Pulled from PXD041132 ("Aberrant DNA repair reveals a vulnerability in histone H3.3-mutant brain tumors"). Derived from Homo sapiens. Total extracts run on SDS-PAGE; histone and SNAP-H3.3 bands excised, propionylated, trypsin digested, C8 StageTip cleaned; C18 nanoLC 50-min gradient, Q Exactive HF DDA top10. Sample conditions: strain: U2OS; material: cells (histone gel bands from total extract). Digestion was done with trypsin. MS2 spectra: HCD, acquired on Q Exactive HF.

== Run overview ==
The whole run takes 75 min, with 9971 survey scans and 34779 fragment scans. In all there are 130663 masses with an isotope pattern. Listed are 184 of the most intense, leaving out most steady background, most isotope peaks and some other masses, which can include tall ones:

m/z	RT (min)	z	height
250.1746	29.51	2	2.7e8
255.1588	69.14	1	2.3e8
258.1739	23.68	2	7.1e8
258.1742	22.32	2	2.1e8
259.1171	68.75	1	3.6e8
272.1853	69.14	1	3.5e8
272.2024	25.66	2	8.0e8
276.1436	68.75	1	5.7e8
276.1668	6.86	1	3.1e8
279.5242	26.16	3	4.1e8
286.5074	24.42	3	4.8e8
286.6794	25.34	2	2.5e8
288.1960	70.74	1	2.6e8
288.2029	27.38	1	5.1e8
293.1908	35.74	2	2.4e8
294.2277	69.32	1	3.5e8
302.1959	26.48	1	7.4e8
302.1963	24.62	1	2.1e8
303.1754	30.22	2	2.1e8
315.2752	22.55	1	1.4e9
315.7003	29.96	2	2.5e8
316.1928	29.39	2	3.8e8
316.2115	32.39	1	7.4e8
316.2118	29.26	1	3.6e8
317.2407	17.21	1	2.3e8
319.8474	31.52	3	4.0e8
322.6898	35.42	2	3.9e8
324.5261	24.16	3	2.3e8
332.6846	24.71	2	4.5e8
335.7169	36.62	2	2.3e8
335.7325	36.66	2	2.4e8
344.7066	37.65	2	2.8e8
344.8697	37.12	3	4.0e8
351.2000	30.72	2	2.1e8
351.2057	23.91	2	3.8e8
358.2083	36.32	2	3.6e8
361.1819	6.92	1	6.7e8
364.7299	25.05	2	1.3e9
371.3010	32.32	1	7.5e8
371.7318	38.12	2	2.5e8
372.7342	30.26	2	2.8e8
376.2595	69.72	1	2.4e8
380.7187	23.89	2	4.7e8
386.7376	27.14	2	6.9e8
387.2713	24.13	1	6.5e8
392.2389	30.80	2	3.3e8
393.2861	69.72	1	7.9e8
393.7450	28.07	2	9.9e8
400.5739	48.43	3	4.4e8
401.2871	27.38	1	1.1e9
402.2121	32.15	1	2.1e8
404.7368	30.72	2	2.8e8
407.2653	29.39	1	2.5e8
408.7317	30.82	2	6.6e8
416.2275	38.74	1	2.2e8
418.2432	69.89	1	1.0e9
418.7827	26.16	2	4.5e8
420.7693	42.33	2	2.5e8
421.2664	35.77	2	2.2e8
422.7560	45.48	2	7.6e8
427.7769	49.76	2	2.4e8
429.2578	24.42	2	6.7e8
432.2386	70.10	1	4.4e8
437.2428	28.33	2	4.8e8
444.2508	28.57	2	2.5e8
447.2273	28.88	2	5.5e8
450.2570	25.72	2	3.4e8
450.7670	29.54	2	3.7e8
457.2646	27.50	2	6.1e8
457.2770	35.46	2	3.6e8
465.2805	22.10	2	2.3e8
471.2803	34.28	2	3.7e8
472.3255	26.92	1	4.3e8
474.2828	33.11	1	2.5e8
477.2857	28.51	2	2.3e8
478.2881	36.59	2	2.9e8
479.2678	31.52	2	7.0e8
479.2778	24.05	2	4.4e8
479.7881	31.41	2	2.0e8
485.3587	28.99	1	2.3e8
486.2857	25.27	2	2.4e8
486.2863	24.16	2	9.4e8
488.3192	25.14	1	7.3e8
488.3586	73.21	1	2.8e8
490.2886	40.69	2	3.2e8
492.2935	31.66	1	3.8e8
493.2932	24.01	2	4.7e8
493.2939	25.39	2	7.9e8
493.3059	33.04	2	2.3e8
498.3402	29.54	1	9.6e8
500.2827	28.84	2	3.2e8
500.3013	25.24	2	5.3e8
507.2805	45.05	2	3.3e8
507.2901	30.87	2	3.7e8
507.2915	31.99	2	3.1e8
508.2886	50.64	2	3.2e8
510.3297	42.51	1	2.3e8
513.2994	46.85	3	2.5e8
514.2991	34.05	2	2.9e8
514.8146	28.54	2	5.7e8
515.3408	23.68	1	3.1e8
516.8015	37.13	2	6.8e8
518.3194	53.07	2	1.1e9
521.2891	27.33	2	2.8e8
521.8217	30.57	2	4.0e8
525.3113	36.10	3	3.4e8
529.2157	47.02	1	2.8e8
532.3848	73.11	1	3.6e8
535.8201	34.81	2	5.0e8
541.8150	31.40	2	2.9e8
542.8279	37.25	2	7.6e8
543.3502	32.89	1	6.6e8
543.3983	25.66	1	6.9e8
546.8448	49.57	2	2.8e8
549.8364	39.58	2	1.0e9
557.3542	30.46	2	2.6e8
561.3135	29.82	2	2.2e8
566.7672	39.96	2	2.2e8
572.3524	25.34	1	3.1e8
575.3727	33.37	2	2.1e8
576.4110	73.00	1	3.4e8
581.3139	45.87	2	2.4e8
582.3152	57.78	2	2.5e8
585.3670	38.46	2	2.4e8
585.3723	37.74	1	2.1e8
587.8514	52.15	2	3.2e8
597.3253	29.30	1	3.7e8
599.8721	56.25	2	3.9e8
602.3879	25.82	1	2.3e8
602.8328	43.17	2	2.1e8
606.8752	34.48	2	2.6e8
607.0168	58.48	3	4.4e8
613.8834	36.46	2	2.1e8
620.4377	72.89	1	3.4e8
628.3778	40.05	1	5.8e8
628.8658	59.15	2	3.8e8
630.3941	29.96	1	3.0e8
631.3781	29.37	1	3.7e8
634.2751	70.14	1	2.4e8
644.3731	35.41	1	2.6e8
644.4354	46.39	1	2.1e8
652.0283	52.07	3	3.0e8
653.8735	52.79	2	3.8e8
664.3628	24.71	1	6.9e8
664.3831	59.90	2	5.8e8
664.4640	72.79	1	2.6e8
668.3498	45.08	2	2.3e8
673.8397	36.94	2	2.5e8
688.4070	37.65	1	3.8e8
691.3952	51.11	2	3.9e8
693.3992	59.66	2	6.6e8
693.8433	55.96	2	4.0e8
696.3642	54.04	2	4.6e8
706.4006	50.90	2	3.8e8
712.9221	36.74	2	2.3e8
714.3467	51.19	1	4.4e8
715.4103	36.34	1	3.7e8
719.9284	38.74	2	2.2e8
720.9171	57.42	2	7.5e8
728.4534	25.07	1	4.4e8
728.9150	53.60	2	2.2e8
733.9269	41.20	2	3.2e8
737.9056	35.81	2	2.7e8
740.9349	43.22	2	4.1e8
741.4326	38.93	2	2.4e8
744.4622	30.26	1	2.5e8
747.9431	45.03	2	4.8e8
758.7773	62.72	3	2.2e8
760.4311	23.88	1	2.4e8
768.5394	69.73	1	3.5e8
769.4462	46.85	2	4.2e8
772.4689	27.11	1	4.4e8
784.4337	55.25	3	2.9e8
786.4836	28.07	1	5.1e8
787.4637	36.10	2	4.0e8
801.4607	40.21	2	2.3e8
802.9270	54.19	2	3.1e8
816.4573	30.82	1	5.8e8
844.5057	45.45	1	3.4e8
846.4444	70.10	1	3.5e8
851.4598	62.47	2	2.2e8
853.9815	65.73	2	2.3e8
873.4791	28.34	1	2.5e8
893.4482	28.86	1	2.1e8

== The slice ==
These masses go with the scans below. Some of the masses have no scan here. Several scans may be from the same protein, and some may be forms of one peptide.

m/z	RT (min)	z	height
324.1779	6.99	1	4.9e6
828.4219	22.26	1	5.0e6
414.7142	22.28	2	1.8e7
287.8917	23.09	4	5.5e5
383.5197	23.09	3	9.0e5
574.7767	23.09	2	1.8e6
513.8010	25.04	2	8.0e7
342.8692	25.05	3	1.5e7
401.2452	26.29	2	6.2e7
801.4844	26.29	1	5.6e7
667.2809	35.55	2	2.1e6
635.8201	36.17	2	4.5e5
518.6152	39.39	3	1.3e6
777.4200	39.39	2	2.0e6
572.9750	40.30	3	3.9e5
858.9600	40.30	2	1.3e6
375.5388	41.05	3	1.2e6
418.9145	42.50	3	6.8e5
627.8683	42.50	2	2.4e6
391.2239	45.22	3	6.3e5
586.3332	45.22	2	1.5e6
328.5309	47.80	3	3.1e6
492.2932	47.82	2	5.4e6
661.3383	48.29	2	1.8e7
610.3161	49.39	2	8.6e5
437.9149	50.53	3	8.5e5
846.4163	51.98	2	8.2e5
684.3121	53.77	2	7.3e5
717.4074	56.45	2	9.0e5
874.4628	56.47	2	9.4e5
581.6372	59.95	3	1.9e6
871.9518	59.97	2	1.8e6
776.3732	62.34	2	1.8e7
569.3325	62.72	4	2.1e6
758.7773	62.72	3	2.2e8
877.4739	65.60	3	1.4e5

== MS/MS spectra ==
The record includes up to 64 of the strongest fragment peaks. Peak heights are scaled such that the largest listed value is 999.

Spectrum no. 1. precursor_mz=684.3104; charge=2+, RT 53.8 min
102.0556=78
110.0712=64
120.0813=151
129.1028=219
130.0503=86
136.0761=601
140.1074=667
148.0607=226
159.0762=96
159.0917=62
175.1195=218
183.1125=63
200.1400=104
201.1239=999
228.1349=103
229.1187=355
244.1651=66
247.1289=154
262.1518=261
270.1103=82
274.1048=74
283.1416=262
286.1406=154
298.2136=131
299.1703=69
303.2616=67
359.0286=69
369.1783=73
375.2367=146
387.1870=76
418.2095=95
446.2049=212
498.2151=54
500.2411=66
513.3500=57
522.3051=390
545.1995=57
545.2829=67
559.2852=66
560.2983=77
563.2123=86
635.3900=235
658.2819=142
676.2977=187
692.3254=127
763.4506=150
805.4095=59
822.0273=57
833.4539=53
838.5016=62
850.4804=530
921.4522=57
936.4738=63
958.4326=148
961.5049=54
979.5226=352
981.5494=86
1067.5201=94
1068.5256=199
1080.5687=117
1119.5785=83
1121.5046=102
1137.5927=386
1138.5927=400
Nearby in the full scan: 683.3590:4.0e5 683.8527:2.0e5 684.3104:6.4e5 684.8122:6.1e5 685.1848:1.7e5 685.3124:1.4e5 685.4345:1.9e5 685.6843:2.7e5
First choice: TGDTGMLPANYVE - 99%
Protein: LIM and SH3 domain protein 1 (LASP1, Q14847)
Peak labels: {"imm E": 102.0556, "y1-18": 130.0503, "imm Y": 136.0761, "y1": 148.0607, "b2": 159.0762, "y2-18": 229.1187, "y2": 247.1289, "b3": 274.1048, "PAN internal": 283.1416, "PANY internal": 446.2049, "b6-18": 545.1995, "b6": 563.2123, "b7-18": 658.2819, "b7": 676.2977, "y6": 692.3254, "y7": 805.4095, "b10": 958.4326, "b11": 1121.5046}

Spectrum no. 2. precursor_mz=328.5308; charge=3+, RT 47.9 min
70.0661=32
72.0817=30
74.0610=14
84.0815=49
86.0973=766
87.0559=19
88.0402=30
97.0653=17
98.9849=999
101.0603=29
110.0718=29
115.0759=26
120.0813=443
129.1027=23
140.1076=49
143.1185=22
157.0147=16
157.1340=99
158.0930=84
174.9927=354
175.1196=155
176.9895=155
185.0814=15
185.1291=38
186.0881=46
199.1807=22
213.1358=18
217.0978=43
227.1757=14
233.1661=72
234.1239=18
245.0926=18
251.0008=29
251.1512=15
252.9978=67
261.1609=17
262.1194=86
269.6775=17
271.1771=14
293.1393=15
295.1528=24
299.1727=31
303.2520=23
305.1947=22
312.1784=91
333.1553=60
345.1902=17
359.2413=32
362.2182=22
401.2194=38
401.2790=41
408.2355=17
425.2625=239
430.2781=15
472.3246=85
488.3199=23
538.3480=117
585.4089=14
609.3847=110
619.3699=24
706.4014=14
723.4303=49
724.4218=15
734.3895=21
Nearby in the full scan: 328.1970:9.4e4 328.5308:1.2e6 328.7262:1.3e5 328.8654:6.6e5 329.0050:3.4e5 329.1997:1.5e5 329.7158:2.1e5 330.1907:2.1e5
First choice: LFNAIIHR - 99%
Protein: Plectin (PLEC, Q15149)
Peak labels: {"imm L/I": 86.0973, "imm N": 87.0559, "imm H": 110.0718, "imm F": 120.0813, "AI-28 internal": 157.1340, "y1-17": 158.0930, "y1": 175.1196, "AI internal": 185.1291, "NA internal": 186.0881, "II-28 internal": 199.1807, "y3(2+)": 213.1358, "II internal": 227.1757, "a2": 233.1661, "FN-28 internal": 234.1239, "IH internal": 251.1512, "b2": 261.1609, "FN internal": 262.1194, "y4(2+)": 269.6775, "y2-17": 295.1528, "NAI internal": 299.1727, "y5(2+)": 305.1947, "y2": 312.1784, "FNA internal": 333.1553, "y6(2+)": 362.2182, "y3-17": 408.2355, "y3": 425.2625, "y4": 538.3480, "y5": 609.3847, "y6-17": 706.4014, "y6": 723.4303}

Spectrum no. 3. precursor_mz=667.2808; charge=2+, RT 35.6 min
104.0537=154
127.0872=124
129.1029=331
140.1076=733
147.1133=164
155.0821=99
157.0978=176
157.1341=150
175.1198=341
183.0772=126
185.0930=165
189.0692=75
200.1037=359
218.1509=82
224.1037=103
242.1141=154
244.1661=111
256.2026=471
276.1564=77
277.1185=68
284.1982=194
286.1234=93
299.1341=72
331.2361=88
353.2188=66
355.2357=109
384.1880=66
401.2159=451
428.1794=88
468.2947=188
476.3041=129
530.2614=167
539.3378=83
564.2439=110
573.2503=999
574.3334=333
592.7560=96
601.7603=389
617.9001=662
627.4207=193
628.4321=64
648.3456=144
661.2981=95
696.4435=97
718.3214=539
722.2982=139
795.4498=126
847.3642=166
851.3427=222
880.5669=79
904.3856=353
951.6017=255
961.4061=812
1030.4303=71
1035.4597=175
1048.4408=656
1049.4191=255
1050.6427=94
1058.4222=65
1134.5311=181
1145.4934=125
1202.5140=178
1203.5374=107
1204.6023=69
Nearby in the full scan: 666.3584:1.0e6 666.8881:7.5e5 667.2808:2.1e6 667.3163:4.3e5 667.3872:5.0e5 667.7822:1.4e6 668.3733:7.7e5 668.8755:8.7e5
First choice: MGPSGGEGMEPER - 99%
Protein: LIM and SH3 domain protein 1 (LASP1, Q14847)
Peak labels: {"imm M": 104.0537, "GP-28 internal": 127.0872, "GP internal": 155.0821, "PS-28 internal": 157.0978, "y1": 175.1198, "PS internal": 185.0930, "b2": 189.0692, "GPS-18 internal": 224.1037, "GPS internal": 242.1141, "b3": 286.1234, "GPSG internal": 299.1341, "y3-17": 384.1880, "y3": 401.2159, "PSGGE internal": 428.1794, "y4": 530.2614, "y11-18(2+)": 564.2439, "y11(2+)": 573.2503, "y12-18(2+)": 592.7560, "y12(2+)": 601.7603, "y5": 661.2981, "y6": 718.3214, "y7": 847.3642, "y8": 904.3856, "y9": 961.4061, "y10-18": 1030.4303, "y10": 1048.4408, "y11": 1145.4934, "y12": 1202.5140}

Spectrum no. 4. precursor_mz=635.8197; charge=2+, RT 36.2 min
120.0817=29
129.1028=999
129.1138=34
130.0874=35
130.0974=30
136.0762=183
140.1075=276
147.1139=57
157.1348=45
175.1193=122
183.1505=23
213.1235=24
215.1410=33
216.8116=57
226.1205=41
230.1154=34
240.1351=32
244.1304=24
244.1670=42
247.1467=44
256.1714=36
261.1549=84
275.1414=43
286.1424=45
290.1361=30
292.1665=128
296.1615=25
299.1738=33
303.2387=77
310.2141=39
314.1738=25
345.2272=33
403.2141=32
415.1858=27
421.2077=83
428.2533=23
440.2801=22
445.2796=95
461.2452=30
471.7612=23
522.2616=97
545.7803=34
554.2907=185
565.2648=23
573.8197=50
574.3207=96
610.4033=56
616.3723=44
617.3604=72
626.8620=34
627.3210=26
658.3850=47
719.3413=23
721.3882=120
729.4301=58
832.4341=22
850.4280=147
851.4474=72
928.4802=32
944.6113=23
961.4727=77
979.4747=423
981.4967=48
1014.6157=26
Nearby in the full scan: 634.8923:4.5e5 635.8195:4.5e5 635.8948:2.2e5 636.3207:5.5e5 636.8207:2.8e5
First choice: YKEEFEK(prop)NK - 90%
Protein: LIM and SH3 domain protein 1 (LASP1, Q14847)
Peak labels: {"imm F": 120.0817, "y1-18": 129.1028, "y1-17": 130.0874, "imm Y": 136.0762, "y1": 147.1139, "y2-17": 244.1304, "y2": 261.1549, "b2-17": 275.1414, "b2": 292.1665, "b3": 421.2077, "y3-17": 428.2533, "y3": 445.2796, "y8-17(2+)": 545.7803, "y8(2+)": 554.2907, "y4": 574.3207, "y5": 721.3882, "y6-18": 832.4341, "y6": 850.4280, "y7-18": 961.4727, "y7": 979.4747}

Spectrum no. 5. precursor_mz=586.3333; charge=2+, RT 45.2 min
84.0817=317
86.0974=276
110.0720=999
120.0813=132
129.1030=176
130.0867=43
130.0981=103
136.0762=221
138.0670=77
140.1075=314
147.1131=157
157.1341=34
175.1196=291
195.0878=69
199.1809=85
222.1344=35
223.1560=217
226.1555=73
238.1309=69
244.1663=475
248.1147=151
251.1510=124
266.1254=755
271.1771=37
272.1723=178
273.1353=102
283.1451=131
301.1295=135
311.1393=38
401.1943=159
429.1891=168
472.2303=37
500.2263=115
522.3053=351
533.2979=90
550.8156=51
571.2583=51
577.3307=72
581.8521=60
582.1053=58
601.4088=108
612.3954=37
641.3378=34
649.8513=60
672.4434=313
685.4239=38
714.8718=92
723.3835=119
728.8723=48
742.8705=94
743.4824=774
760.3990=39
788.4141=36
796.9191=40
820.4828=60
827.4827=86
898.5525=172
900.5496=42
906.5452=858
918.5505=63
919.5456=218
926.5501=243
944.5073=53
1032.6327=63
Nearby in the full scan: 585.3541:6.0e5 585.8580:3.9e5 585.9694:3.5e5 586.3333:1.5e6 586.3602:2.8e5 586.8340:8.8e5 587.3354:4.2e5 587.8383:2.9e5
First choice: AGHYAASIIIR - 99%
Protein: Adenosine kinase (ADK, P55263)
Peak labels: {"imm L/I": 86.0974, "imm H": 110.0720, "imm Y": 136.0762, "y1": 175.1196, "GH internal": 195.0878, "a3": 238.1309, "b3-18": 248.1147, "b3": 266.1254, "y2-17": 271.1771, "HY-28 internal": 273.1353, "HY internal": 301.1295, "a4": 401.1943, "b4": 429.1891, "a5": 472.2303, "b5": 500.2263, "y9(2+)": 522.3053, "y10(2+)": 550.8156, "b6": 571.2583, "precursor-18(2+)": 577.3307, "y5": 601.4088, "y6": 672.4434, "y7": 743.4824, "y8": 906.5452}

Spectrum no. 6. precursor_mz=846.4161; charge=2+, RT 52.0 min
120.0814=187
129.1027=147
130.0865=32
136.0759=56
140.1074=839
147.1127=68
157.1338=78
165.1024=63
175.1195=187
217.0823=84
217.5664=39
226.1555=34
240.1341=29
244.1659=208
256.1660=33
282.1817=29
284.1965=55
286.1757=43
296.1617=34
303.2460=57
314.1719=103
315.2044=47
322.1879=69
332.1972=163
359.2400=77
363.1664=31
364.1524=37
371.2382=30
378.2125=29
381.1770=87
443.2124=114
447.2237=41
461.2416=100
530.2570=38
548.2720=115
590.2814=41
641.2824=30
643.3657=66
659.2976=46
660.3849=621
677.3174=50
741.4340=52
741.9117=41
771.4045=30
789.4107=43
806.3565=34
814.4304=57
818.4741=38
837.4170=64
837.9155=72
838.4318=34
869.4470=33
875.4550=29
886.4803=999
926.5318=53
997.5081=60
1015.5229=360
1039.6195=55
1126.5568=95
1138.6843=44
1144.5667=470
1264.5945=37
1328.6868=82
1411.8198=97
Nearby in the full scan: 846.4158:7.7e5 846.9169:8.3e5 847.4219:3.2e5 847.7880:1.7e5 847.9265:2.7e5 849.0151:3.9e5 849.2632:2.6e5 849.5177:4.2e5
First choice: TDFK(prop)EEPEPGFK(prop)R - 90%
Protein: Glutamine--tRNA ligase (QARS1, P47897)
Peak labels: {"imm F": 120.0814, "y1": 175.1195, "b2": 217.0823, "K(prop)E-28 internal": 286.1757, "K(prop)E-18 internal": 296.1617, "K(prop)E internal": 314.1719, "FK(prop) internal": 332.1972, "y2": 359.2400, "b3": 364.1524, "PEPG internal": 381.1770, "K(prop)EE internal": 443.2124, "DFK(prop) internal": 447.2237, "FK(prop)E internal": 461.2416, "b4-18": 530.2570, "b4": 548.2720, "FK(prop)EE internal": 590.2814, "y5": 660.3849, "b5": 677.3174, "b6": 806.3565, "precursor-18(2+)": 837.4170, "precursor-18(2+) iso1": 837.9155, "y7-17": 869.4470, "y7": 886.4803, "y8-18": 997.5081, "y8": 1015.5229, "y9-18": 1126.5568, "y9": 1144.5667, "y10": 1328.6868}

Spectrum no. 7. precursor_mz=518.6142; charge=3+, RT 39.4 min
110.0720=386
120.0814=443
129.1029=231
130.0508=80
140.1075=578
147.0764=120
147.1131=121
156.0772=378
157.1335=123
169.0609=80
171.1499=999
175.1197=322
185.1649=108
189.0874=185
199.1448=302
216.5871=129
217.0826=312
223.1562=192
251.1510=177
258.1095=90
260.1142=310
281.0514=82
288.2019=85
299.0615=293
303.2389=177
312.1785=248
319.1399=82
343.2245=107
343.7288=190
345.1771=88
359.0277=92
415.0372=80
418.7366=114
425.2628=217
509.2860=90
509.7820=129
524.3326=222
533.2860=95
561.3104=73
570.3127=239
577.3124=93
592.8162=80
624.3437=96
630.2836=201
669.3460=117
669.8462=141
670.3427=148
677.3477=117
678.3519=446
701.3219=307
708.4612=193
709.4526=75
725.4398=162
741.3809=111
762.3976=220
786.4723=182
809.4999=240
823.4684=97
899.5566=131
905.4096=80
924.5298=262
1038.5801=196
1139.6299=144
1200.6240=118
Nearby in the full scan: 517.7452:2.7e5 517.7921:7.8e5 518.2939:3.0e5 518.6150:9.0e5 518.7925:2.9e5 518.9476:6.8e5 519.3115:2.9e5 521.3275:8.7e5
First choice: VVSETNDTK(prop)VLRH - 90%
Protein: Keratin, type I cytoskeletal 18 (KRT18, P05783) (or a close relative)
Peak labels: {"imm H": 110.0720, "y1": 156.0772, "a2": 171.1499, "b2": 199.1448, "y2": 312.1785, "y3": 425.2628, "y4": 524.3326, "y9-18(2+)": 561.3104, "y9(2+)": 570.3127, "y11-18(2+)": 669.3460, "y11-17(2+)": 669.8462, "y11-17(2+) iso1": 670.3427, "y11(2+)": 678.3519, "y5": 708.4612, "y6": 809.4999, "y7": 924.5298, "y8": 1038.5801, "y9": 1139.6299}

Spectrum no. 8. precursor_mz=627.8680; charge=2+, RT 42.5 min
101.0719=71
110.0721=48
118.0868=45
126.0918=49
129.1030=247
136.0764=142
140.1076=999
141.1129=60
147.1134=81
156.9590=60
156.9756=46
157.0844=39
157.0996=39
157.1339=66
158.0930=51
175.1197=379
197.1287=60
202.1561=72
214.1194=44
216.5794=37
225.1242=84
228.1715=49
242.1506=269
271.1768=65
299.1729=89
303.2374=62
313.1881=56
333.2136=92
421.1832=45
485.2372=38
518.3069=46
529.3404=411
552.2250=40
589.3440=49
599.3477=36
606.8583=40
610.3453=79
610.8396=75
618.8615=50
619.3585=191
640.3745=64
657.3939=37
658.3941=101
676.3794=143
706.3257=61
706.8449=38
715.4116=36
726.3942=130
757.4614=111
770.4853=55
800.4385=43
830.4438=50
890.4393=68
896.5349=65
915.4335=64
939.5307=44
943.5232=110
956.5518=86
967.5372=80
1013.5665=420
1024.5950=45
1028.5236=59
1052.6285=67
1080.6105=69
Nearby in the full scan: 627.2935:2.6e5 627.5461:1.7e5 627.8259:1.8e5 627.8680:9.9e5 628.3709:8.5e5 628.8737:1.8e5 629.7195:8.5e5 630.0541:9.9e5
First choice: GGVQRVEGK(prop)LR - 90%
Protein: Golgi to ER traffic protein 4 homolog (GET4, Q7L5D6)
Peak labels: {"imm Q": 101.0719, "y1-17": 158.0930, "y1": 175.1197, "b3": 214.1194, "y2-17": 271.1768, "b6(2+)": 299.1729, "y4": 529.3404, "y10(2+)": 599.3477, "precursor-18(2+)": 618.8615, "precursor-17(2+)": 619.3585, "y5-18": 640.3745, "y5": 658.3941, "b7": 726.3942, "y6": 757.4614, "y7-17": 896.5349, "b9": 967.5372, "y8-17": 1024.5950, "a10": 1052.6285, "b10": 1080.6105}

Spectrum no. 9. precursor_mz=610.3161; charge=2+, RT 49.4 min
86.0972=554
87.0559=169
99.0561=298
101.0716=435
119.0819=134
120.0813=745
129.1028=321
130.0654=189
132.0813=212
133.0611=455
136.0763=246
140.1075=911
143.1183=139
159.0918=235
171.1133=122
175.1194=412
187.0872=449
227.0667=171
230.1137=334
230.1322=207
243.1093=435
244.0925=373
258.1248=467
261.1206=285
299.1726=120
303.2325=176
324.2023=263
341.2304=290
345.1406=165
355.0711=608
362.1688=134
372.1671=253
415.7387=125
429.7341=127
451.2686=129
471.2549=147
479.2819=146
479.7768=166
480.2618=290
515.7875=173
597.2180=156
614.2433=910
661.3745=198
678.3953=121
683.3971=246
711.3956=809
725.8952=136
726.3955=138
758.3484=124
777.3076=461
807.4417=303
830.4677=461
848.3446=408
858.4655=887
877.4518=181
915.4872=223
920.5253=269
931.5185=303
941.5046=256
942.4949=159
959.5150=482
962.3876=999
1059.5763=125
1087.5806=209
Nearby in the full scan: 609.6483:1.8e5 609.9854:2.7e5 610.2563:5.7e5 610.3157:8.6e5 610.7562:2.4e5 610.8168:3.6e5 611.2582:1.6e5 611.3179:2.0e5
First choice: K(prop)RPSWFTQN - 80% / (prop)-KRPSWFTQN - 5%
The site of the modification is ambiguous.
Protein: Large ribosomal subunit protein bL32m (MRPL32, Q9BYC8)
Peak labels for the first candidate: {"imm N": 87.0559, "imm Q": 101.0716, "imm F": 120.0813, "y1": 133.0611, "imm W": 159.0918, "y2-18": 243.1093, "y2-17": 244.0925, "y2": 261.1206, "b2-17": 324.2023, "b2": 341.2304, "y3-17": 345.1406, "y3": 362.1688, "b6(2+)": 429.7341, "b7-18(2+)": 471.2549, "b7(2+)": 480.2618, "a5": 683.3971, "b5": 711.3956, "a6": 830.4677, "b6": 858.4655, "a7": 931.5185, "b7-18": 941.5046, "b7-17": 942.4949, "b7": 959.5150, "a8": 1059.5763, "b8": 1087.5806}

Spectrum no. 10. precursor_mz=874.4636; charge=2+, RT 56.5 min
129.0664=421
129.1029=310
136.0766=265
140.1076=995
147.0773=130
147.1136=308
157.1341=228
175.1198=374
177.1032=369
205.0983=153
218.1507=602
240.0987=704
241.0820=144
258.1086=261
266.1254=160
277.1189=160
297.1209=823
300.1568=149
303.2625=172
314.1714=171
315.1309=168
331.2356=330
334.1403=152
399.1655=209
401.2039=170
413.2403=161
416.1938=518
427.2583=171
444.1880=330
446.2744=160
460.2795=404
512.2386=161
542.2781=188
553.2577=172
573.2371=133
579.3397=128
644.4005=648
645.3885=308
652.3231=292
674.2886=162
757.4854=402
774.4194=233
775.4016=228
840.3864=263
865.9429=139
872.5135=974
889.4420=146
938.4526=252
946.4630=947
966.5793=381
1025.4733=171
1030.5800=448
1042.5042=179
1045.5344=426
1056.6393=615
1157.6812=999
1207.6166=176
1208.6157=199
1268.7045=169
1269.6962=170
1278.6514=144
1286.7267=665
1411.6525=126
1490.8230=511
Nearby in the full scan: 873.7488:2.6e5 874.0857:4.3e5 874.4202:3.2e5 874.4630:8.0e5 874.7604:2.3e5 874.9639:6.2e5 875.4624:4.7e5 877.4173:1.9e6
First choice: EQGFETK(prop)DIK(prop)EIAK - 90%
Protein: Adenosine kinase (ADK, P55263)
Peak labels: {"y1-18": 129.1029, "y1": 147.1136, "GF-28 internal": 177.1032, "GF internal": 205.0983, "y2": 218.1507, "b2-18": 240.0987, "b2-17": 241.0820, "b2": 258.1086, "FE internal": 277.1189, "b3-18": 297.1209, "K(prop)D internal": 300.1568, "K(prop)E internal": 314.1714, "b3": 315.1309, "y3": 331.2356, "GFE internal": 334.1403, "TK(prop)D internal": 401.2039, "K(prop)DI internal": 413.2403, "IK(prop)E internal": 427.2583, "b4-18": 444.1880, "y4": 460.2795, "b5-18": 573.2371, "y9(2+)": 579.3397, "y5": 644.4005, "y6": 757.4854, "precursor-17(2+)": 865.9429, "y7": 872.5135, "y8": 1056.6393, "y9": 1157.6812, "y10-18": 1268.7045, "y10-17": 1269.6962, "y10": 1286.7267, "y12": 1490.8230}

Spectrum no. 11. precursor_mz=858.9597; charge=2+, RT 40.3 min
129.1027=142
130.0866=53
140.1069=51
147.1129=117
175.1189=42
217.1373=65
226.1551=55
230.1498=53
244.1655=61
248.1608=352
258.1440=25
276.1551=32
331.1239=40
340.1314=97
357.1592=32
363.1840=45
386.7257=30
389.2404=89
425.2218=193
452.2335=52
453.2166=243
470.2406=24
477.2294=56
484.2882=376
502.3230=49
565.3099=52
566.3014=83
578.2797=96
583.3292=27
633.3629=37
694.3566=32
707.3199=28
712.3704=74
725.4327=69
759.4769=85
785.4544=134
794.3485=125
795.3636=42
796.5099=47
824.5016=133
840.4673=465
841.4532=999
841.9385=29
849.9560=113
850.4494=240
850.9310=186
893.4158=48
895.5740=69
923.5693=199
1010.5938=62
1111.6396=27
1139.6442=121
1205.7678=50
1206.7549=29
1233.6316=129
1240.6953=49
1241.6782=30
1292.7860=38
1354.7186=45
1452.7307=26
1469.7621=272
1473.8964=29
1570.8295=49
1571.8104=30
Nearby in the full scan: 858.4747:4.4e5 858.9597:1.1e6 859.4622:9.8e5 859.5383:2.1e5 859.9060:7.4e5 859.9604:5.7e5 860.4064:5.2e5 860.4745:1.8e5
First choice: RIVDGK(prop)VVSETNDTK - 90%
Protein: Keratin, type I cytoskeletal 18 (KRT18, P05783) (or a close relative)
Peak labels: {"y1-18": 129.1027, "y1-17": 130.0866, "y1": 147.1129, "y2-18": 230.1498, "y2": 248.1608, "TND internal": 331.1239, "y3": 363.1840, "y4": 477.2294, "b4": 484.2882, "y5": 578.2797, "y6": 707.3199, "b6": 725.4327, "y7": 794.3485, "a7": 796.5099, "b7": 824.5016, "precursor-18(2+)": 849.9560, "precursor-17(2+)": 850.4494, "y8": 893.4158, "a8": 895.5740, "b8": 923.5693, "b9": 1010.5938, "b10": 1139.6442, "y11": 1233.6316, "b11": 1240.6953, "b12": 1354.7186, "b13-17": 1452.7307, "b13": 1469.7621, "b14": 1570.8295}

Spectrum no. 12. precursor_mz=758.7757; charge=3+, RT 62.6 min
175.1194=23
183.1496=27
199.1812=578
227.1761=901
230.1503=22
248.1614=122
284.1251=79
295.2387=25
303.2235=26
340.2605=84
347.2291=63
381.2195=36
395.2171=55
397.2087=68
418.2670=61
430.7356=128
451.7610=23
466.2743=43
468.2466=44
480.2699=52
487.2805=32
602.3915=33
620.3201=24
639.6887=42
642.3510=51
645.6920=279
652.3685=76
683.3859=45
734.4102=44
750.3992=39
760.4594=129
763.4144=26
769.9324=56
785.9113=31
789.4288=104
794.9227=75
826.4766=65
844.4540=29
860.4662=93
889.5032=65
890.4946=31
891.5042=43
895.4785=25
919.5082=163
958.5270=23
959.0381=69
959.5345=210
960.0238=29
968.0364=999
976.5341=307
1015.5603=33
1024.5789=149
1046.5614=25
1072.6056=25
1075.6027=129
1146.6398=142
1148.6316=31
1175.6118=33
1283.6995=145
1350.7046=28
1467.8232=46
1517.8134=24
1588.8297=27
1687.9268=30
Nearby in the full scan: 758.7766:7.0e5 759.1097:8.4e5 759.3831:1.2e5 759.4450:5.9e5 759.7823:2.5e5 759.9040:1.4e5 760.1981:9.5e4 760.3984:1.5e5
First choice: LLLPGELAK(prop)HAVSEGTK(prop)AVTK - 90%
Protein: Histone H2B type 1-D (H2BC5, P58876) (or a close relative)
Peak labels: {"a2": 199.1812, "b2": 227.1761, "y2-18": 230.1503, "y2": 248.1614, "PGE internal": 284.1251, "b3": 340.2605, "y3": 347.2291, "LPGE internal": 397.2087, "y4": 418.2670, "PGELA internal": 468.2466, "y5": 602.3915, "y12(2+)": 642.3510, "y18(3+)": 645.6920, "PGELAK(prop) internal": 652.3685, "y19(3+)": 683.3859, "y13(2+)": 734.4102, "y7": 760.4594, "y14(2+)": 769.9324, "y15(2+)": 826.4766, "y8": 889.5032, "y17(2+)": 919.5082, "y9-18": 958.5270, "y18(2+)": 968.0364, "y9": 976.5341, "y19(2+)": 1024.5789, "y20-17(2+)": 1072.6056, "y10": 1075.6027, "y11": 1146.6398, "y12": 1283.6995, "y13": 1467.8232}

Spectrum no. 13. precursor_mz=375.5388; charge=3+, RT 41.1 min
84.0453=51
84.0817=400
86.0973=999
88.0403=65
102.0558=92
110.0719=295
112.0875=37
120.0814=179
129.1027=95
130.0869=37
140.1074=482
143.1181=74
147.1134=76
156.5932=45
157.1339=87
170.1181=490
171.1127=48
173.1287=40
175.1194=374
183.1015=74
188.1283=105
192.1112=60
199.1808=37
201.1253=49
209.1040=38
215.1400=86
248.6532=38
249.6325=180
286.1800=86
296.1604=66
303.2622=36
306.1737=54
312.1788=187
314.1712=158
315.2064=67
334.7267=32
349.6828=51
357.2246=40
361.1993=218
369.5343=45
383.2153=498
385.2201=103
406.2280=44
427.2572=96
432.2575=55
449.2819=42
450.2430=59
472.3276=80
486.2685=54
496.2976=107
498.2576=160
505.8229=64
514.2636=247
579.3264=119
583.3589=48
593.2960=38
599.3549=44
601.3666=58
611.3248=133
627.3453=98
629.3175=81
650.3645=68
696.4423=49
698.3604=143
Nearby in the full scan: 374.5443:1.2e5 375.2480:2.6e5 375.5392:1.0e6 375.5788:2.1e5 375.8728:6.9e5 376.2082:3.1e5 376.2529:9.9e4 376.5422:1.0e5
First choice: REVELHWR - 98%
Protein: MAP kinase-activated protein kinase 2 (MAPKAPK2, P49137)
Peak labels: {"imm E-18": 84.0453, "imm L/I": 86.0973, "imm E": 102.0558, "imm H": 110.0719, "imm R-17": 112.0875, "y1": 175.1194, "y3(2+)": 249.6325, "y4(2+)": 306.1737, "a3": 357.2246, "y2": 361.1993, "precursor-18(3+)": 369.5343, "b3": 385.2201, "a4": 486.2685, "y3": 498.2576, "b4": 514.2636, "a5": 599.3549, "b5": 627.3453}

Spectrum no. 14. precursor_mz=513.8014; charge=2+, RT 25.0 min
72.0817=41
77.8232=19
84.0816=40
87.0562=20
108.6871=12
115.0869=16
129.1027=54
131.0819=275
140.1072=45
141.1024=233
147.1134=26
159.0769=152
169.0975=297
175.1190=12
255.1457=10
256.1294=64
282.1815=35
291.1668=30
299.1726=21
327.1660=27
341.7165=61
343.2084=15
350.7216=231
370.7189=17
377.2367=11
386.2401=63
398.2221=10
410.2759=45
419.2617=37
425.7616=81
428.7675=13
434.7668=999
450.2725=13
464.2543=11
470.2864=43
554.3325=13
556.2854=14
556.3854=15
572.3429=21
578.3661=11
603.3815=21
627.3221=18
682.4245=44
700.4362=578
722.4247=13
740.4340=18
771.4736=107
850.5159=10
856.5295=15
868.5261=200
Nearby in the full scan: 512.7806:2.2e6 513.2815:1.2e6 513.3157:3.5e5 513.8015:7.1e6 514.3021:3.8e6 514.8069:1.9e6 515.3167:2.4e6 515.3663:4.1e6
First choice: SAPAPK(prop)KGSK - 85%
Protein: Histone H2B type 1-D (H2BC5, P58876) (or a close relative)
Peak labels: {"imm K-17": 84.0816, "y1-18": 129.1027, "a2": 131.0819, "AP-28 internal": 141.1024, "y1": 147.1134, "b2": 159.0769, "AP internal": 169.0975, "b3": 256.1294, "PK(prop) internal": 282.1815, "y3": 291.1668, "a4": 299.1726, "b4": 327.1660, "y6-18(2+)": 341.7165, "y6(2+)": 350.7216, "y7-18(2+)": 377.2367, "y7(2+)": 386.2401, "PK(prop)K internal": 410.2759, "y4": 419.2617, "y8-18(2+)": 425.7616, "y8(2+)": 434.7668, "PAPK(prop) internal": 450.2725, "y9(2+)": 470.2864, "PK(prop)KGS internal": 554.3325, "PAPK(prop)K internal": 578.3661, "y5": 603.3815, "y6-18": 682.4245, "y6": 700.4362, "y7": 771.4736, "y8-18": 850.5159, "y8": 868.5261}

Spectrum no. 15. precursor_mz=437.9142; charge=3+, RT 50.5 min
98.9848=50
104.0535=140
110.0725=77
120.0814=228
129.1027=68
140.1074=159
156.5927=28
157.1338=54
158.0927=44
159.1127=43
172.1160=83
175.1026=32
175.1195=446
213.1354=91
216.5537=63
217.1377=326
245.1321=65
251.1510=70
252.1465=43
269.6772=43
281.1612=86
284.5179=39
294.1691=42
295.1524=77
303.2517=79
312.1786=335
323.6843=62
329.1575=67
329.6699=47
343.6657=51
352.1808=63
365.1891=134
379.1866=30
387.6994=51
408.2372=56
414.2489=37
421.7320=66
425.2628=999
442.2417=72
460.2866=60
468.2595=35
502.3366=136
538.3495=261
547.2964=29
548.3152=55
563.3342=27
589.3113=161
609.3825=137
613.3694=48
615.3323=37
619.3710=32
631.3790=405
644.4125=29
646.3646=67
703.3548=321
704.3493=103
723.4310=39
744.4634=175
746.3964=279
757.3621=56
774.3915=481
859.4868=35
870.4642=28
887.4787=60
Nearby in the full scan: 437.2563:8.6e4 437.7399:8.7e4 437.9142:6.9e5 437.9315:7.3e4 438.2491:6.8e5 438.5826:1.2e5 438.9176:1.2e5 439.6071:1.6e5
Relative to scan 2, the neutral mass is about 328.15 Da heavier. Recurring here: scan 2's y1, y2, y3, y3(2+), y4, y4(2+), y5 and y6. Shifted by that mass: that scan's b2 to 589.3113 (b5 here).
First choice: DGRLFNAIIHR - 99%
Protein: Plectin (PLEC, Q15149)
Peak labels: {"imm H": 110.0725, "imm F": 120.0814, "y2(2+)": 156.5927, "y1-17": 158.0927, "y1": 175.1195, "y3(2+)": 213.1354, "IH internal": 251.1510, "y4(2+)": 269.6772, "y2-18": 294.1691, "y2": 312.1786, "b3": 329.1575, "b6-17(2+)": 343.6657, "b6(2+)": 352.1808, "b7-17(2+)": 379.1866, "b7(2+)": 387.6994, "y3-17": 408.2372, "a4": 414.2489, "y3": 425.2628, "b4": 442.2417, "y4": 538.3495, "b5": 589.3113, "y5": 609.3825, "b6": 703.3548, "y6": 723.4310, "a7": 746.3964, "b7-17": 757.3621, "b7": 774.3915, "a8": 859.4868, "b8": 887.4787}

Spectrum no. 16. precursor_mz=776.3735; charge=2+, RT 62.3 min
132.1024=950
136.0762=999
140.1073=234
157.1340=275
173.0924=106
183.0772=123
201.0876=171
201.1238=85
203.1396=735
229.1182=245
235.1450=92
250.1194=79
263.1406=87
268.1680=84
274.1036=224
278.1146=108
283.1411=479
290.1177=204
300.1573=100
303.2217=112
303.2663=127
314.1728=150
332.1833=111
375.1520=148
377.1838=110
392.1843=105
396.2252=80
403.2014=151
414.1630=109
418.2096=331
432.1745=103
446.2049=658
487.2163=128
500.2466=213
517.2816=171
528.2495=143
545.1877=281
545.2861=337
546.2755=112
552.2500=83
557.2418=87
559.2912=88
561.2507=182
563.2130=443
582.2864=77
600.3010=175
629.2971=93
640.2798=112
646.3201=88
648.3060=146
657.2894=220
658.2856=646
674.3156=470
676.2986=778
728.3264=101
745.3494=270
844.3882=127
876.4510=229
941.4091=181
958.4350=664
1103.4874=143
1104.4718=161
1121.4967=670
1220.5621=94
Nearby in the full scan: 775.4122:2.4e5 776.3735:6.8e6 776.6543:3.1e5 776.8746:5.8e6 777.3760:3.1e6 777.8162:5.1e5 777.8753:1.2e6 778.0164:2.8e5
Relative to scan 1, this peptide measures about 184.13 Da heavier. Shared peaks include scan 1's b3, b6, b7, b10 and b11. Shifted by that mass: scan 1's y1 to 332.1833 (y3 here), y6 to 876.4510 (y8 here).
First choice: TGDTGMLPANYVEAI - 99%
Protein: LIM and SH3 domain protein 1 (LASP1, Q14847)
Peak labels: {"y1": 132.1024, "imm Y": 136.0762, "EA-28 internal": 173.0924, "EA-18 internal": 183.0772, "EA internal": 201.0876, "VE-28 internal": 201.1238, "y2": 203.1396, "VE internal": 229.1182, "YV-28 internal": 235.1450, "NY-28 internal": 250.1194, "YV internal": 263.1406, "b3": 274.1036, "NY internal": 278.1146, "PAN internal": 283.1411, "TGM internal": 290.1177, "VEA internal": 300.1573, "y3-18": 314.1728, "y3": 332.1833, "b4": 375.1520, "NYV internal": 377.1838, "YVE internal": 392.1843, "LPAN internal": 396.2252, "TGML internal": 403.2014, "b5-18": 414.1630, "b5": 432.1745, "PANY internal": 446.2049, "b6": 563.2130, "a7": 648.3060, "b7-18": 658.2856, "PANYVE internal": 674.3156, "b7": 676.2986, "b9": 844.3882, "y8": 876.4510, "b10-17": 941.4091, "b10": 958.4350, "b11-18": 1103.4874, "b11-17": 1104.4718, "b11": 1121.4967, "b12": 1220.5621}

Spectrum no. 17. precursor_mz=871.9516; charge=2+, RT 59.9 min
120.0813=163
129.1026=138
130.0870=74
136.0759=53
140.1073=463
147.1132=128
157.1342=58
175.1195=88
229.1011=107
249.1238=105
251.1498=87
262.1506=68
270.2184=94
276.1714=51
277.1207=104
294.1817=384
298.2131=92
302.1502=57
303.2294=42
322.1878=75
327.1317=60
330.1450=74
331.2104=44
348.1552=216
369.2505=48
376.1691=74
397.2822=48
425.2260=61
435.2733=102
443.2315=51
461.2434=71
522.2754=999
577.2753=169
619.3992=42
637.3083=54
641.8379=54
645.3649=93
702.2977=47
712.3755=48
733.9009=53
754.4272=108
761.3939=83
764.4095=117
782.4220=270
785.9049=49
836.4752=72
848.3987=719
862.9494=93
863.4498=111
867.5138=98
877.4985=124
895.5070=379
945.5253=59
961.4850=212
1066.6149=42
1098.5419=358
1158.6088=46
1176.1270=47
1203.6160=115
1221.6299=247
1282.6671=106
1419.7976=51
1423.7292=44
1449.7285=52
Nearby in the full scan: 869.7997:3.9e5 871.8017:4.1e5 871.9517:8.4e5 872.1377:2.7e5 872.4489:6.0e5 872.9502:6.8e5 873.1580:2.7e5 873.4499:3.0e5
First choice: EFALK(prop)HLPNDPMFK - 90%
Protein: Citrate synthase, mitochondrial (CS, O75390)
Peak labels: {"imm F": 120.0813, "y1-18": 129.1026, "y1-17": 130.0870, "y1": 147.1132, "PM internal": 229.1011, "a2": 249.1238, "HL internal": 251.1498, "LK(prop)-28 internal": 270.2184, "y2-18": 276.1714, "b2": 277.1207, "y2": 294.1817, "LK(prop) internal": 298.2131, "K(prop)H internal": 322.1878, "PND internal": 327.1317, "b3-18": 330.1450, "b3": 348.1552, "ALK(prop) internal": 369.2505, "PMF internal": 376.1691, "y3": 425.2260, "LK(prop)H internal": 435.2733, "b4-18": 443.2315, "b4": 461.2434, "y4": 522.2754, "y5": 637.3083, "y10(2+)": 641.8379, "b5": 645.3649, "PNDPMF internal": 702.2977, "y12(2+)": 733.9009, "a6": 754.4272, "b6-18": 764.4095, "b6": 782.4220, "y7": 848.3987, "precursor-18(2+)": 862.9494, "precursor-17(2+)": 863.4498, "a7": 867.5138, "b7-18": 877.4985, "b7": 895.5070, "y8": 961.4850, "y9": 1098.5419, "b10-18": 1203.6160, "b10": 1221.6299, "y10": 1282.6671, "b12": 1449.7285}

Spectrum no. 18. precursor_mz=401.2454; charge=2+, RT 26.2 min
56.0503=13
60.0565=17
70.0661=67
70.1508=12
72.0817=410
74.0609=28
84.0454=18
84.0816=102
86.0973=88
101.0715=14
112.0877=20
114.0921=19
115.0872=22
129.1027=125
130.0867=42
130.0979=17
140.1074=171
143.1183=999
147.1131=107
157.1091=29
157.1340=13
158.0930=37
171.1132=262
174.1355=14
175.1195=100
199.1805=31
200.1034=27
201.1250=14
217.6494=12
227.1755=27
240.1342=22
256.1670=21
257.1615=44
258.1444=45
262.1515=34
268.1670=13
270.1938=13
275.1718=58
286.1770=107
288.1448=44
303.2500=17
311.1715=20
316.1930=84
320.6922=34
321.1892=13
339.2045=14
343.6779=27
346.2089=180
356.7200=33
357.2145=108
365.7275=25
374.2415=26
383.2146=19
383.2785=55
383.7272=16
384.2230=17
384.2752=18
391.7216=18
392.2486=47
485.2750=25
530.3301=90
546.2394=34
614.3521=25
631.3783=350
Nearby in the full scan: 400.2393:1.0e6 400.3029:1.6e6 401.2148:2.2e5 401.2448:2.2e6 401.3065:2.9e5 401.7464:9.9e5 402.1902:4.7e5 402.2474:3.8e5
First choice: AVTK(prop)AQK - 90%
Protein: Histone H2B type 1-D (H2BC5, P58876) (or a close relative)
Peak labels: {"imm V": 72.0817, "imm T": 74.0609, "imm Q-17": 84.0454, "imm K-17": 84.0816, "imm Q": 101.0715, "y1-18": 129.1027, "y1-17": 130.0867, "a2": 143.1183, "y1": 147.1131, "b2": 171.1132, "AQ internal": 200.1034, "VT internal": 201.1250, "K(prop)A internal": 256.1670, "y2-18": 257.1615, "y2-17": 258.1444, "TK(prop)-18 internal": 268.1670, "y2": 275.1718, "TK(prop) internal": 286.1770, "y5(2+)": 316.1930, "y3": 346.2089, "y6-18(2+)": 356.7200, "y6-17(2+)": 357.2145, "y6(2+)": 365.7275, "K(prop)AQ internal": 384.2230, "TK(prop)AQ internal": 485.2750, "y4": 530.3301, "y5-17": 614.3521, "y5": 631.3783}

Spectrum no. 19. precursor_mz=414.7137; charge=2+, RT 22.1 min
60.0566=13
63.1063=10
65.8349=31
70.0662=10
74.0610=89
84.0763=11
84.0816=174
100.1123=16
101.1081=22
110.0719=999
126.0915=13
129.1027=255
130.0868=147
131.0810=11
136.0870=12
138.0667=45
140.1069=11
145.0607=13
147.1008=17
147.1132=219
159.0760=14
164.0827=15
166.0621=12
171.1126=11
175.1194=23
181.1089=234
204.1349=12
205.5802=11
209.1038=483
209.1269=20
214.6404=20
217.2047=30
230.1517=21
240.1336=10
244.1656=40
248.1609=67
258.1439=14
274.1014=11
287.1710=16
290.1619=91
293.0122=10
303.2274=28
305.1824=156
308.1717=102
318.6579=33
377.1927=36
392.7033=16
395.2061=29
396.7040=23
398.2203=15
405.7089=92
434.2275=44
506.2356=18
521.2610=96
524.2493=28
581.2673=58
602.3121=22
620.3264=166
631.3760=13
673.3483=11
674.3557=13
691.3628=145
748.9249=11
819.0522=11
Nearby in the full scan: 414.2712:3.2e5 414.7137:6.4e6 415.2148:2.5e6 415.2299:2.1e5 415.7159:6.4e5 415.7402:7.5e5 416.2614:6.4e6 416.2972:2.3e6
First choice: HAVSEGTK - 99%
Protein: Histone H2B type 1-D (H2BC5, P58876) (or a close relative)
Peak labels: {"imm T": 74.0610, "imm K-17": 84.0816, "imm K": 101.1081, "imm H": 110.0719, "y1-18": 129.1027, "y1-17": 130.0868, "GT-28 internal": 131.0810, "y1": 147.1132, "GT internal": 159.0760, "AV internal": 171.1126, "a2": 181.1089, "b2": 209.1038, "y2-18": 230.1517, "AVS-18 internal": 240.1336, "y2": 248.1609, "AVS internal": 258.1439, "SEG internal": 274.1014, "y3-18": 287.1710, "b3-18": 290.1619, "y3": 305.1824, "b3": 308.1717, "b4-18": 377.1927, "b4": 395.2061, "precursor-18(2+)": 405.7089, "y4": 434.2275, "b5-18": 506.2356, "y5": 521.2610, "b5": 524.2493, "b6": 581.2673, "y6-18": 602.3121, "y6": 620.3264, "y7-18": 673.3483, "y7": 691.3628}

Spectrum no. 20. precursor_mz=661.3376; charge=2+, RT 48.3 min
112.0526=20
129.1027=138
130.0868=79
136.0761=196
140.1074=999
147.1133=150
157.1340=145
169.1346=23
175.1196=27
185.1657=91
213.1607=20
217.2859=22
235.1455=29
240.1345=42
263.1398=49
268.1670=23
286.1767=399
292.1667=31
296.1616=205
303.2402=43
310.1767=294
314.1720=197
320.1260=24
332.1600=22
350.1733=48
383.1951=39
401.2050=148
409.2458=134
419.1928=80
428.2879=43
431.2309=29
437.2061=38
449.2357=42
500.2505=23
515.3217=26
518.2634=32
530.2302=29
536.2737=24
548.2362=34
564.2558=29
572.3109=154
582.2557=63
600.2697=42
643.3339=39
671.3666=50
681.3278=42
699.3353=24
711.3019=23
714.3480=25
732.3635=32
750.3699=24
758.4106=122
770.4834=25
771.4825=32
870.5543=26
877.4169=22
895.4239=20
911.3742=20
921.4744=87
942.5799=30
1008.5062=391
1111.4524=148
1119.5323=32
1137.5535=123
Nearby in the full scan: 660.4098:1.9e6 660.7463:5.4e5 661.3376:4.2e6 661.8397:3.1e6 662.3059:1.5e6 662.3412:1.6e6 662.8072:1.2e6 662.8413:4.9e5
First choice: K(prop)ESYSVYVYK - 85%
Protein: Histone H2B type 1-D (H2BC5, P58876) (or a close relative)
Peak labels: {"y1-18": 129.1027, "y1-17": 130.0868, "imm Y": 136.0761, "y1": 147.1133, "a1": 157.1340, "VY-28 internal": 235.1455, "VY internal": 263.1398, "a2": 286.1767, "y2-18": 292.1667, "b2-18": 296.1616, "y2": 310.1767, "b2": 314.1720, "YSV-18 internal": 332.1600, "YSV internal": 350.1733, "b3-18": 383.1951, "b3": 401.2050, "y3": 409.2458, "SYSV internal": 437.2061, "y4": 572.3109, "b6-18": 732.3635, "b6": 750.3699, "y6": 758.4106, "b7-18": 895.4239, "y7": 921.4744, "y8": 1008.5062, "y9-18": 1119.5323, "y9": 1137.5535}

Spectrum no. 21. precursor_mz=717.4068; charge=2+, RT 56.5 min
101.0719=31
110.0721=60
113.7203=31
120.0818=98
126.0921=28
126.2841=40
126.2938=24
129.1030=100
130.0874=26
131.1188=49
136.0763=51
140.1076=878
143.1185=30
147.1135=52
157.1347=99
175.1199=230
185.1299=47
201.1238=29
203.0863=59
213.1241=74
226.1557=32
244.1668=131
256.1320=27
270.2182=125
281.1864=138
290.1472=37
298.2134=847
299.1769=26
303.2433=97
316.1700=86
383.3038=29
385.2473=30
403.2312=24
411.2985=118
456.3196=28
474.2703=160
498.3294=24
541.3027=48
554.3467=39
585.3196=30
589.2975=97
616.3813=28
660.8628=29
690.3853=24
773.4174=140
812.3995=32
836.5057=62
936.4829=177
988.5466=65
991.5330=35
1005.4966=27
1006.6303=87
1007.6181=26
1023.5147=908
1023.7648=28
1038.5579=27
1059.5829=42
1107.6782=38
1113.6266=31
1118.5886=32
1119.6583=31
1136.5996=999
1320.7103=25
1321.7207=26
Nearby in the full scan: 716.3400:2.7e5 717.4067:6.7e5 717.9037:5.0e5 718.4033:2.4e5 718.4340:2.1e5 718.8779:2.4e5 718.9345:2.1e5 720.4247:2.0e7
First choice: LK(prop)ISYK(prop)DALDR - 90%
Protein: Plectin (PLEC, Q15149)
Peak labels: {"imm Y": 136.0763, "AL-28 internal": 157.1347, "y1": 175.1199, "AL internal": 185.1299, "IS internal": 201.1238, "a2": 270.2182, "b2-17": 281.1864, "y2": 290.1472, "b2": 298.2134, "a3": 383.3038, "K(prop)IS internal": 385.2473, "y3": 403.2312, "b3": 411.2985, "y4": 474.2703, "b4": 498.3294, "y5": 589.2975, "y10(2+)": 660.8628, "y6": 773.4174, "y7": 936.4829, "y8-18": 1005.4966, "y8": 1023.5147, "y9-18": 1118.5886, "y9": 1136.5996, "y10": 1320.7103, "y10 iso1": 1321.7207}

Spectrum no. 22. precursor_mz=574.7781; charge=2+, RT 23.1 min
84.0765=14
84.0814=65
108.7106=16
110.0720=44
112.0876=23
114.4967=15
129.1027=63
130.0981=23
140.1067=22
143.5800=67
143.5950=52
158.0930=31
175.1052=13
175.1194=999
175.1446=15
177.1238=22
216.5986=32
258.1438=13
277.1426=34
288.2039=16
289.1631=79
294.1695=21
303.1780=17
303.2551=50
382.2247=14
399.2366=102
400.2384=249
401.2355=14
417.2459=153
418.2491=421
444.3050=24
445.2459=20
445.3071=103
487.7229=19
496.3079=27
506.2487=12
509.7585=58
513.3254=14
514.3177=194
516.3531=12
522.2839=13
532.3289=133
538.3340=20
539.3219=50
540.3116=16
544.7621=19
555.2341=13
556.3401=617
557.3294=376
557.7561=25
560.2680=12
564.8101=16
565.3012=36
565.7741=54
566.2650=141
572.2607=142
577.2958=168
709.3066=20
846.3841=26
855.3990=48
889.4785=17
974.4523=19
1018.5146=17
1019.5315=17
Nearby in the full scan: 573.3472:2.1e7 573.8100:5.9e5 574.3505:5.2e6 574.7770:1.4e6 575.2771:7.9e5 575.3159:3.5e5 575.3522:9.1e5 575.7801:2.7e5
First choice: HRYDHHQR - 99%
Protein: MYG1 exonuclease (MYG1, Q9HB07)
Peak labels: {"imm H": 110.0720, "imm R-17": 112.0876, "y1-17": 158.0930, "y1": 175.1194, "b2-17": 277.1426, "b2": 294.1695, "y2": 303.1780, "b7(2+)": 487.7229, "y7(2+)": 506.2487, "b4-17": 555.2341, "y4-17": 560.2680, "precursor-18(2+)": 565.7741, "precursor-17(2+)": 566.2650, "b4": 572.2607, "y4": 577.2958, "b5": 709.3066, "b6": 846.3841, "y6": 855.3990, "b7": 974.4523}

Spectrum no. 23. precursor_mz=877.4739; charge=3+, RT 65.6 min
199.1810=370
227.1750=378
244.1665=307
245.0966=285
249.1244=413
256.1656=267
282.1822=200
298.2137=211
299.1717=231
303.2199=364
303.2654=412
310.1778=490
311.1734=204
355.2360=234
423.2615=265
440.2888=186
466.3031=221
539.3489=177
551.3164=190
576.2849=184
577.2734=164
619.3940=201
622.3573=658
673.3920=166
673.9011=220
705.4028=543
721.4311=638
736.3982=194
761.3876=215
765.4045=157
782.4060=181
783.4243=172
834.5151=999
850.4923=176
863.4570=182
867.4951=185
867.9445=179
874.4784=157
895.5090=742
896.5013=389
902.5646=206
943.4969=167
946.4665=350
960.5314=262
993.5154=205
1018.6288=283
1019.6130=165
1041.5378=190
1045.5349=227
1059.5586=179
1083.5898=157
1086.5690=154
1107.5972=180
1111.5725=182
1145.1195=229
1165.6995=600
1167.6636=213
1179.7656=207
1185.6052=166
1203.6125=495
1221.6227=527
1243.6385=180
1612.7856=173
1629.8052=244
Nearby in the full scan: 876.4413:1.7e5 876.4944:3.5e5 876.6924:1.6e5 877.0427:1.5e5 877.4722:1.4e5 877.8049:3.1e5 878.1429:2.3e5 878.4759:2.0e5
Compared with scan 17, this peptide measures about 887.51 Da heavier. Shared peaks include that scan's b6, b7 and b10.
First choice: EFALK(prop)HLPNDPM(ox)FK(prop)LVAQLYK - 80%
Protein: Citrate synthase, mitochondrial (CS, O75390), if the peptide is right
Peak labels: {"PM(ox) internal": 245.0966, "a2": 249.1244, "LK(prop) internal": 298.2137, "VAQ internal": 299.1717, "y2": 310.1778, "y3": 423.2615, "y4": 551.3164, "PM(ox)FK(prop) internal": 576.2849, "y5": 622.3573, "y11(2+)": 705.4028, "y6": 721.4311, "b6-17": 765.4045, "b6": 782.4060, "y7": 834.5151, "b7": 895.5090, "y16(2+)": 993.5154, "y8": 1018.6288, "y9": 1165.6995, "b10-18": 1203.6125, "b10": 1221.6227, "b13": 1612.7856}

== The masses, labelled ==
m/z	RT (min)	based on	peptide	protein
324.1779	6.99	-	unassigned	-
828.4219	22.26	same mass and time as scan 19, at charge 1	HAVSEGTK	H2BC5 (or a close relative)
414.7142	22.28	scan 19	HAVSEGTK	H2BC5 (or a close relative)
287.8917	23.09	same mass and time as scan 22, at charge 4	HRYDHHQR	MYG1
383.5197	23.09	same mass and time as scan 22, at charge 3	HRYDHHQR	MYG1
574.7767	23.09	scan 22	HRYDHHQR	MYG1
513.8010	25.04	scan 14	SAPAPK(prop)KGSK	H2BC5 (or a close relative)
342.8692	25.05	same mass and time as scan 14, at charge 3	SAPAPK(prop)KGSK	H2BC5 (or a close relative)
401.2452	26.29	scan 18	AVTK(prop)AQK	H2BC5 (or a close relative)
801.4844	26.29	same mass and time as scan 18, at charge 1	AVTK(prop)AQK	H2BC5 (or a close relative)
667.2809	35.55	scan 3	MGPSGGEGMEPER	LASP1
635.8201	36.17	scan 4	YKEEFEK(prop)NK	LASP1
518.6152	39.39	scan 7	VVSETNDTK(prop)VLRH	KRT18 (or a close relative)
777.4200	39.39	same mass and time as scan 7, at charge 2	VVSETNDTK(prop)VLRH	KRT18 (or a close relative)
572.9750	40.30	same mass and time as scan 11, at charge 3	RIVDGK(prop)VVSETNDTK	KRT18 (or a close relative)
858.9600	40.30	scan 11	RIVDGK(prop)VVSETNDTK	KRT18 (or a close relative)
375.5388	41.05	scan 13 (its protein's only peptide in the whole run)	REVELHWR	MAPKAPK2 (rests on one peptide)
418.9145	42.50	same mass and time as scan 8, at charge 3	GGVQRVEGK(prop)LR	GET4
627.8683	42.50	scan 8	GGVQRVEGK(prop)LR	GET4
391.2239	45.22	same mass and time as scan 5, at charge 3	AGHYAASIIIR	ADK
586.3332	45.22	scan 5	AGHYAASIIIR	ADK
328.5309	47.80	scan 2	LFNAIIHR	PLEC
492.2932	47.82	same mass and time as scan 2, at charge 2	LFNAIIHR	PLEC
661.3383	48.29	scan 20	K(prop)ESYSVYVYK	H2BC5 (or a close relative)
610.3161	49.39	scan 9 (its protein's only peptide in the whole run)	K(prop)RPSWFTQN (site uncertain)	MRPL32 (rests on one peptide)
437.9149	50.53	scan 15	DGRLFNAIIHR	PLEC
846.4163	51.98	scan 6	TDFK(prop)EEPEPGFK(prop)R	QARS1
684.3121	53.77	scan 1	TGDTGMLPANYVE	LASP1
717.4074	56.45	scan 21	LK(prop)ISYK(prop)DALDR	PLEC
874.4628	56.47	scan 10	EQGFETK(prop)DIK(prop)EIAK	ADK
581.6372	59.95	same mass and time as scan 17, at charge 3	EFALK(prop)HLPNDPMFK	CS
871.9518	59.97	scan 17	EFALK(prop)HLPNDPMFK	CS
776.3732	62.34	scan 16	TGDTGMLPANYVEAI	LASP1
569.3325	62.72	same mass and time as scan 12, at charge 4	LLLPGELAK(prop)HAVSEGTK(prop)AVTK	H2BC5 (or a close relative)
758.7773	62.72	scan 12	LLLPGELAK(prop)HAVSEGTK(prop)AVTK	H2BC5 (or a close relative)
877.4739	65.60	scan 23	EFALK(prop)HLPNDPM(ox)FK(prop)LVAQLYK (uncertain)	CS, if the peptide is right

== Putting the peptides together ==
- Scans 1, 3, 4 and 16: 4 peptides of LIM and SH3 domain protein 1 (LASP1, Q14847). These scans cover residues 86-94, 131-143 and 247-261 of its 261 residues.
- Scans 2, 15 and 21: 3 peptides of Plectin (PLEC, Q15149). These scans cover residues 326-336 and 4579-4589 of its 4684 residues.
- Scans 5 and 10: 2 peptides of Adenosine kinase (ADK, P55263). These scans cover residues 250-263 and 339-349 of its 362 residues.
- Scans 7 and 11: 2 peptides of Keratin, type I cytoskeletal 18 (KRT18, P05783). These scans cover residues 412-430 of its 430 residues.
- Scans 12, 14, 18, 19 and 20: 5 peptides of Histone H2B type 1-D (H2BC5, P58876). These scans cover residues 7-16, 18-24, 35-44 and 101-121 of its 126 residues. Each could also come from a close relative.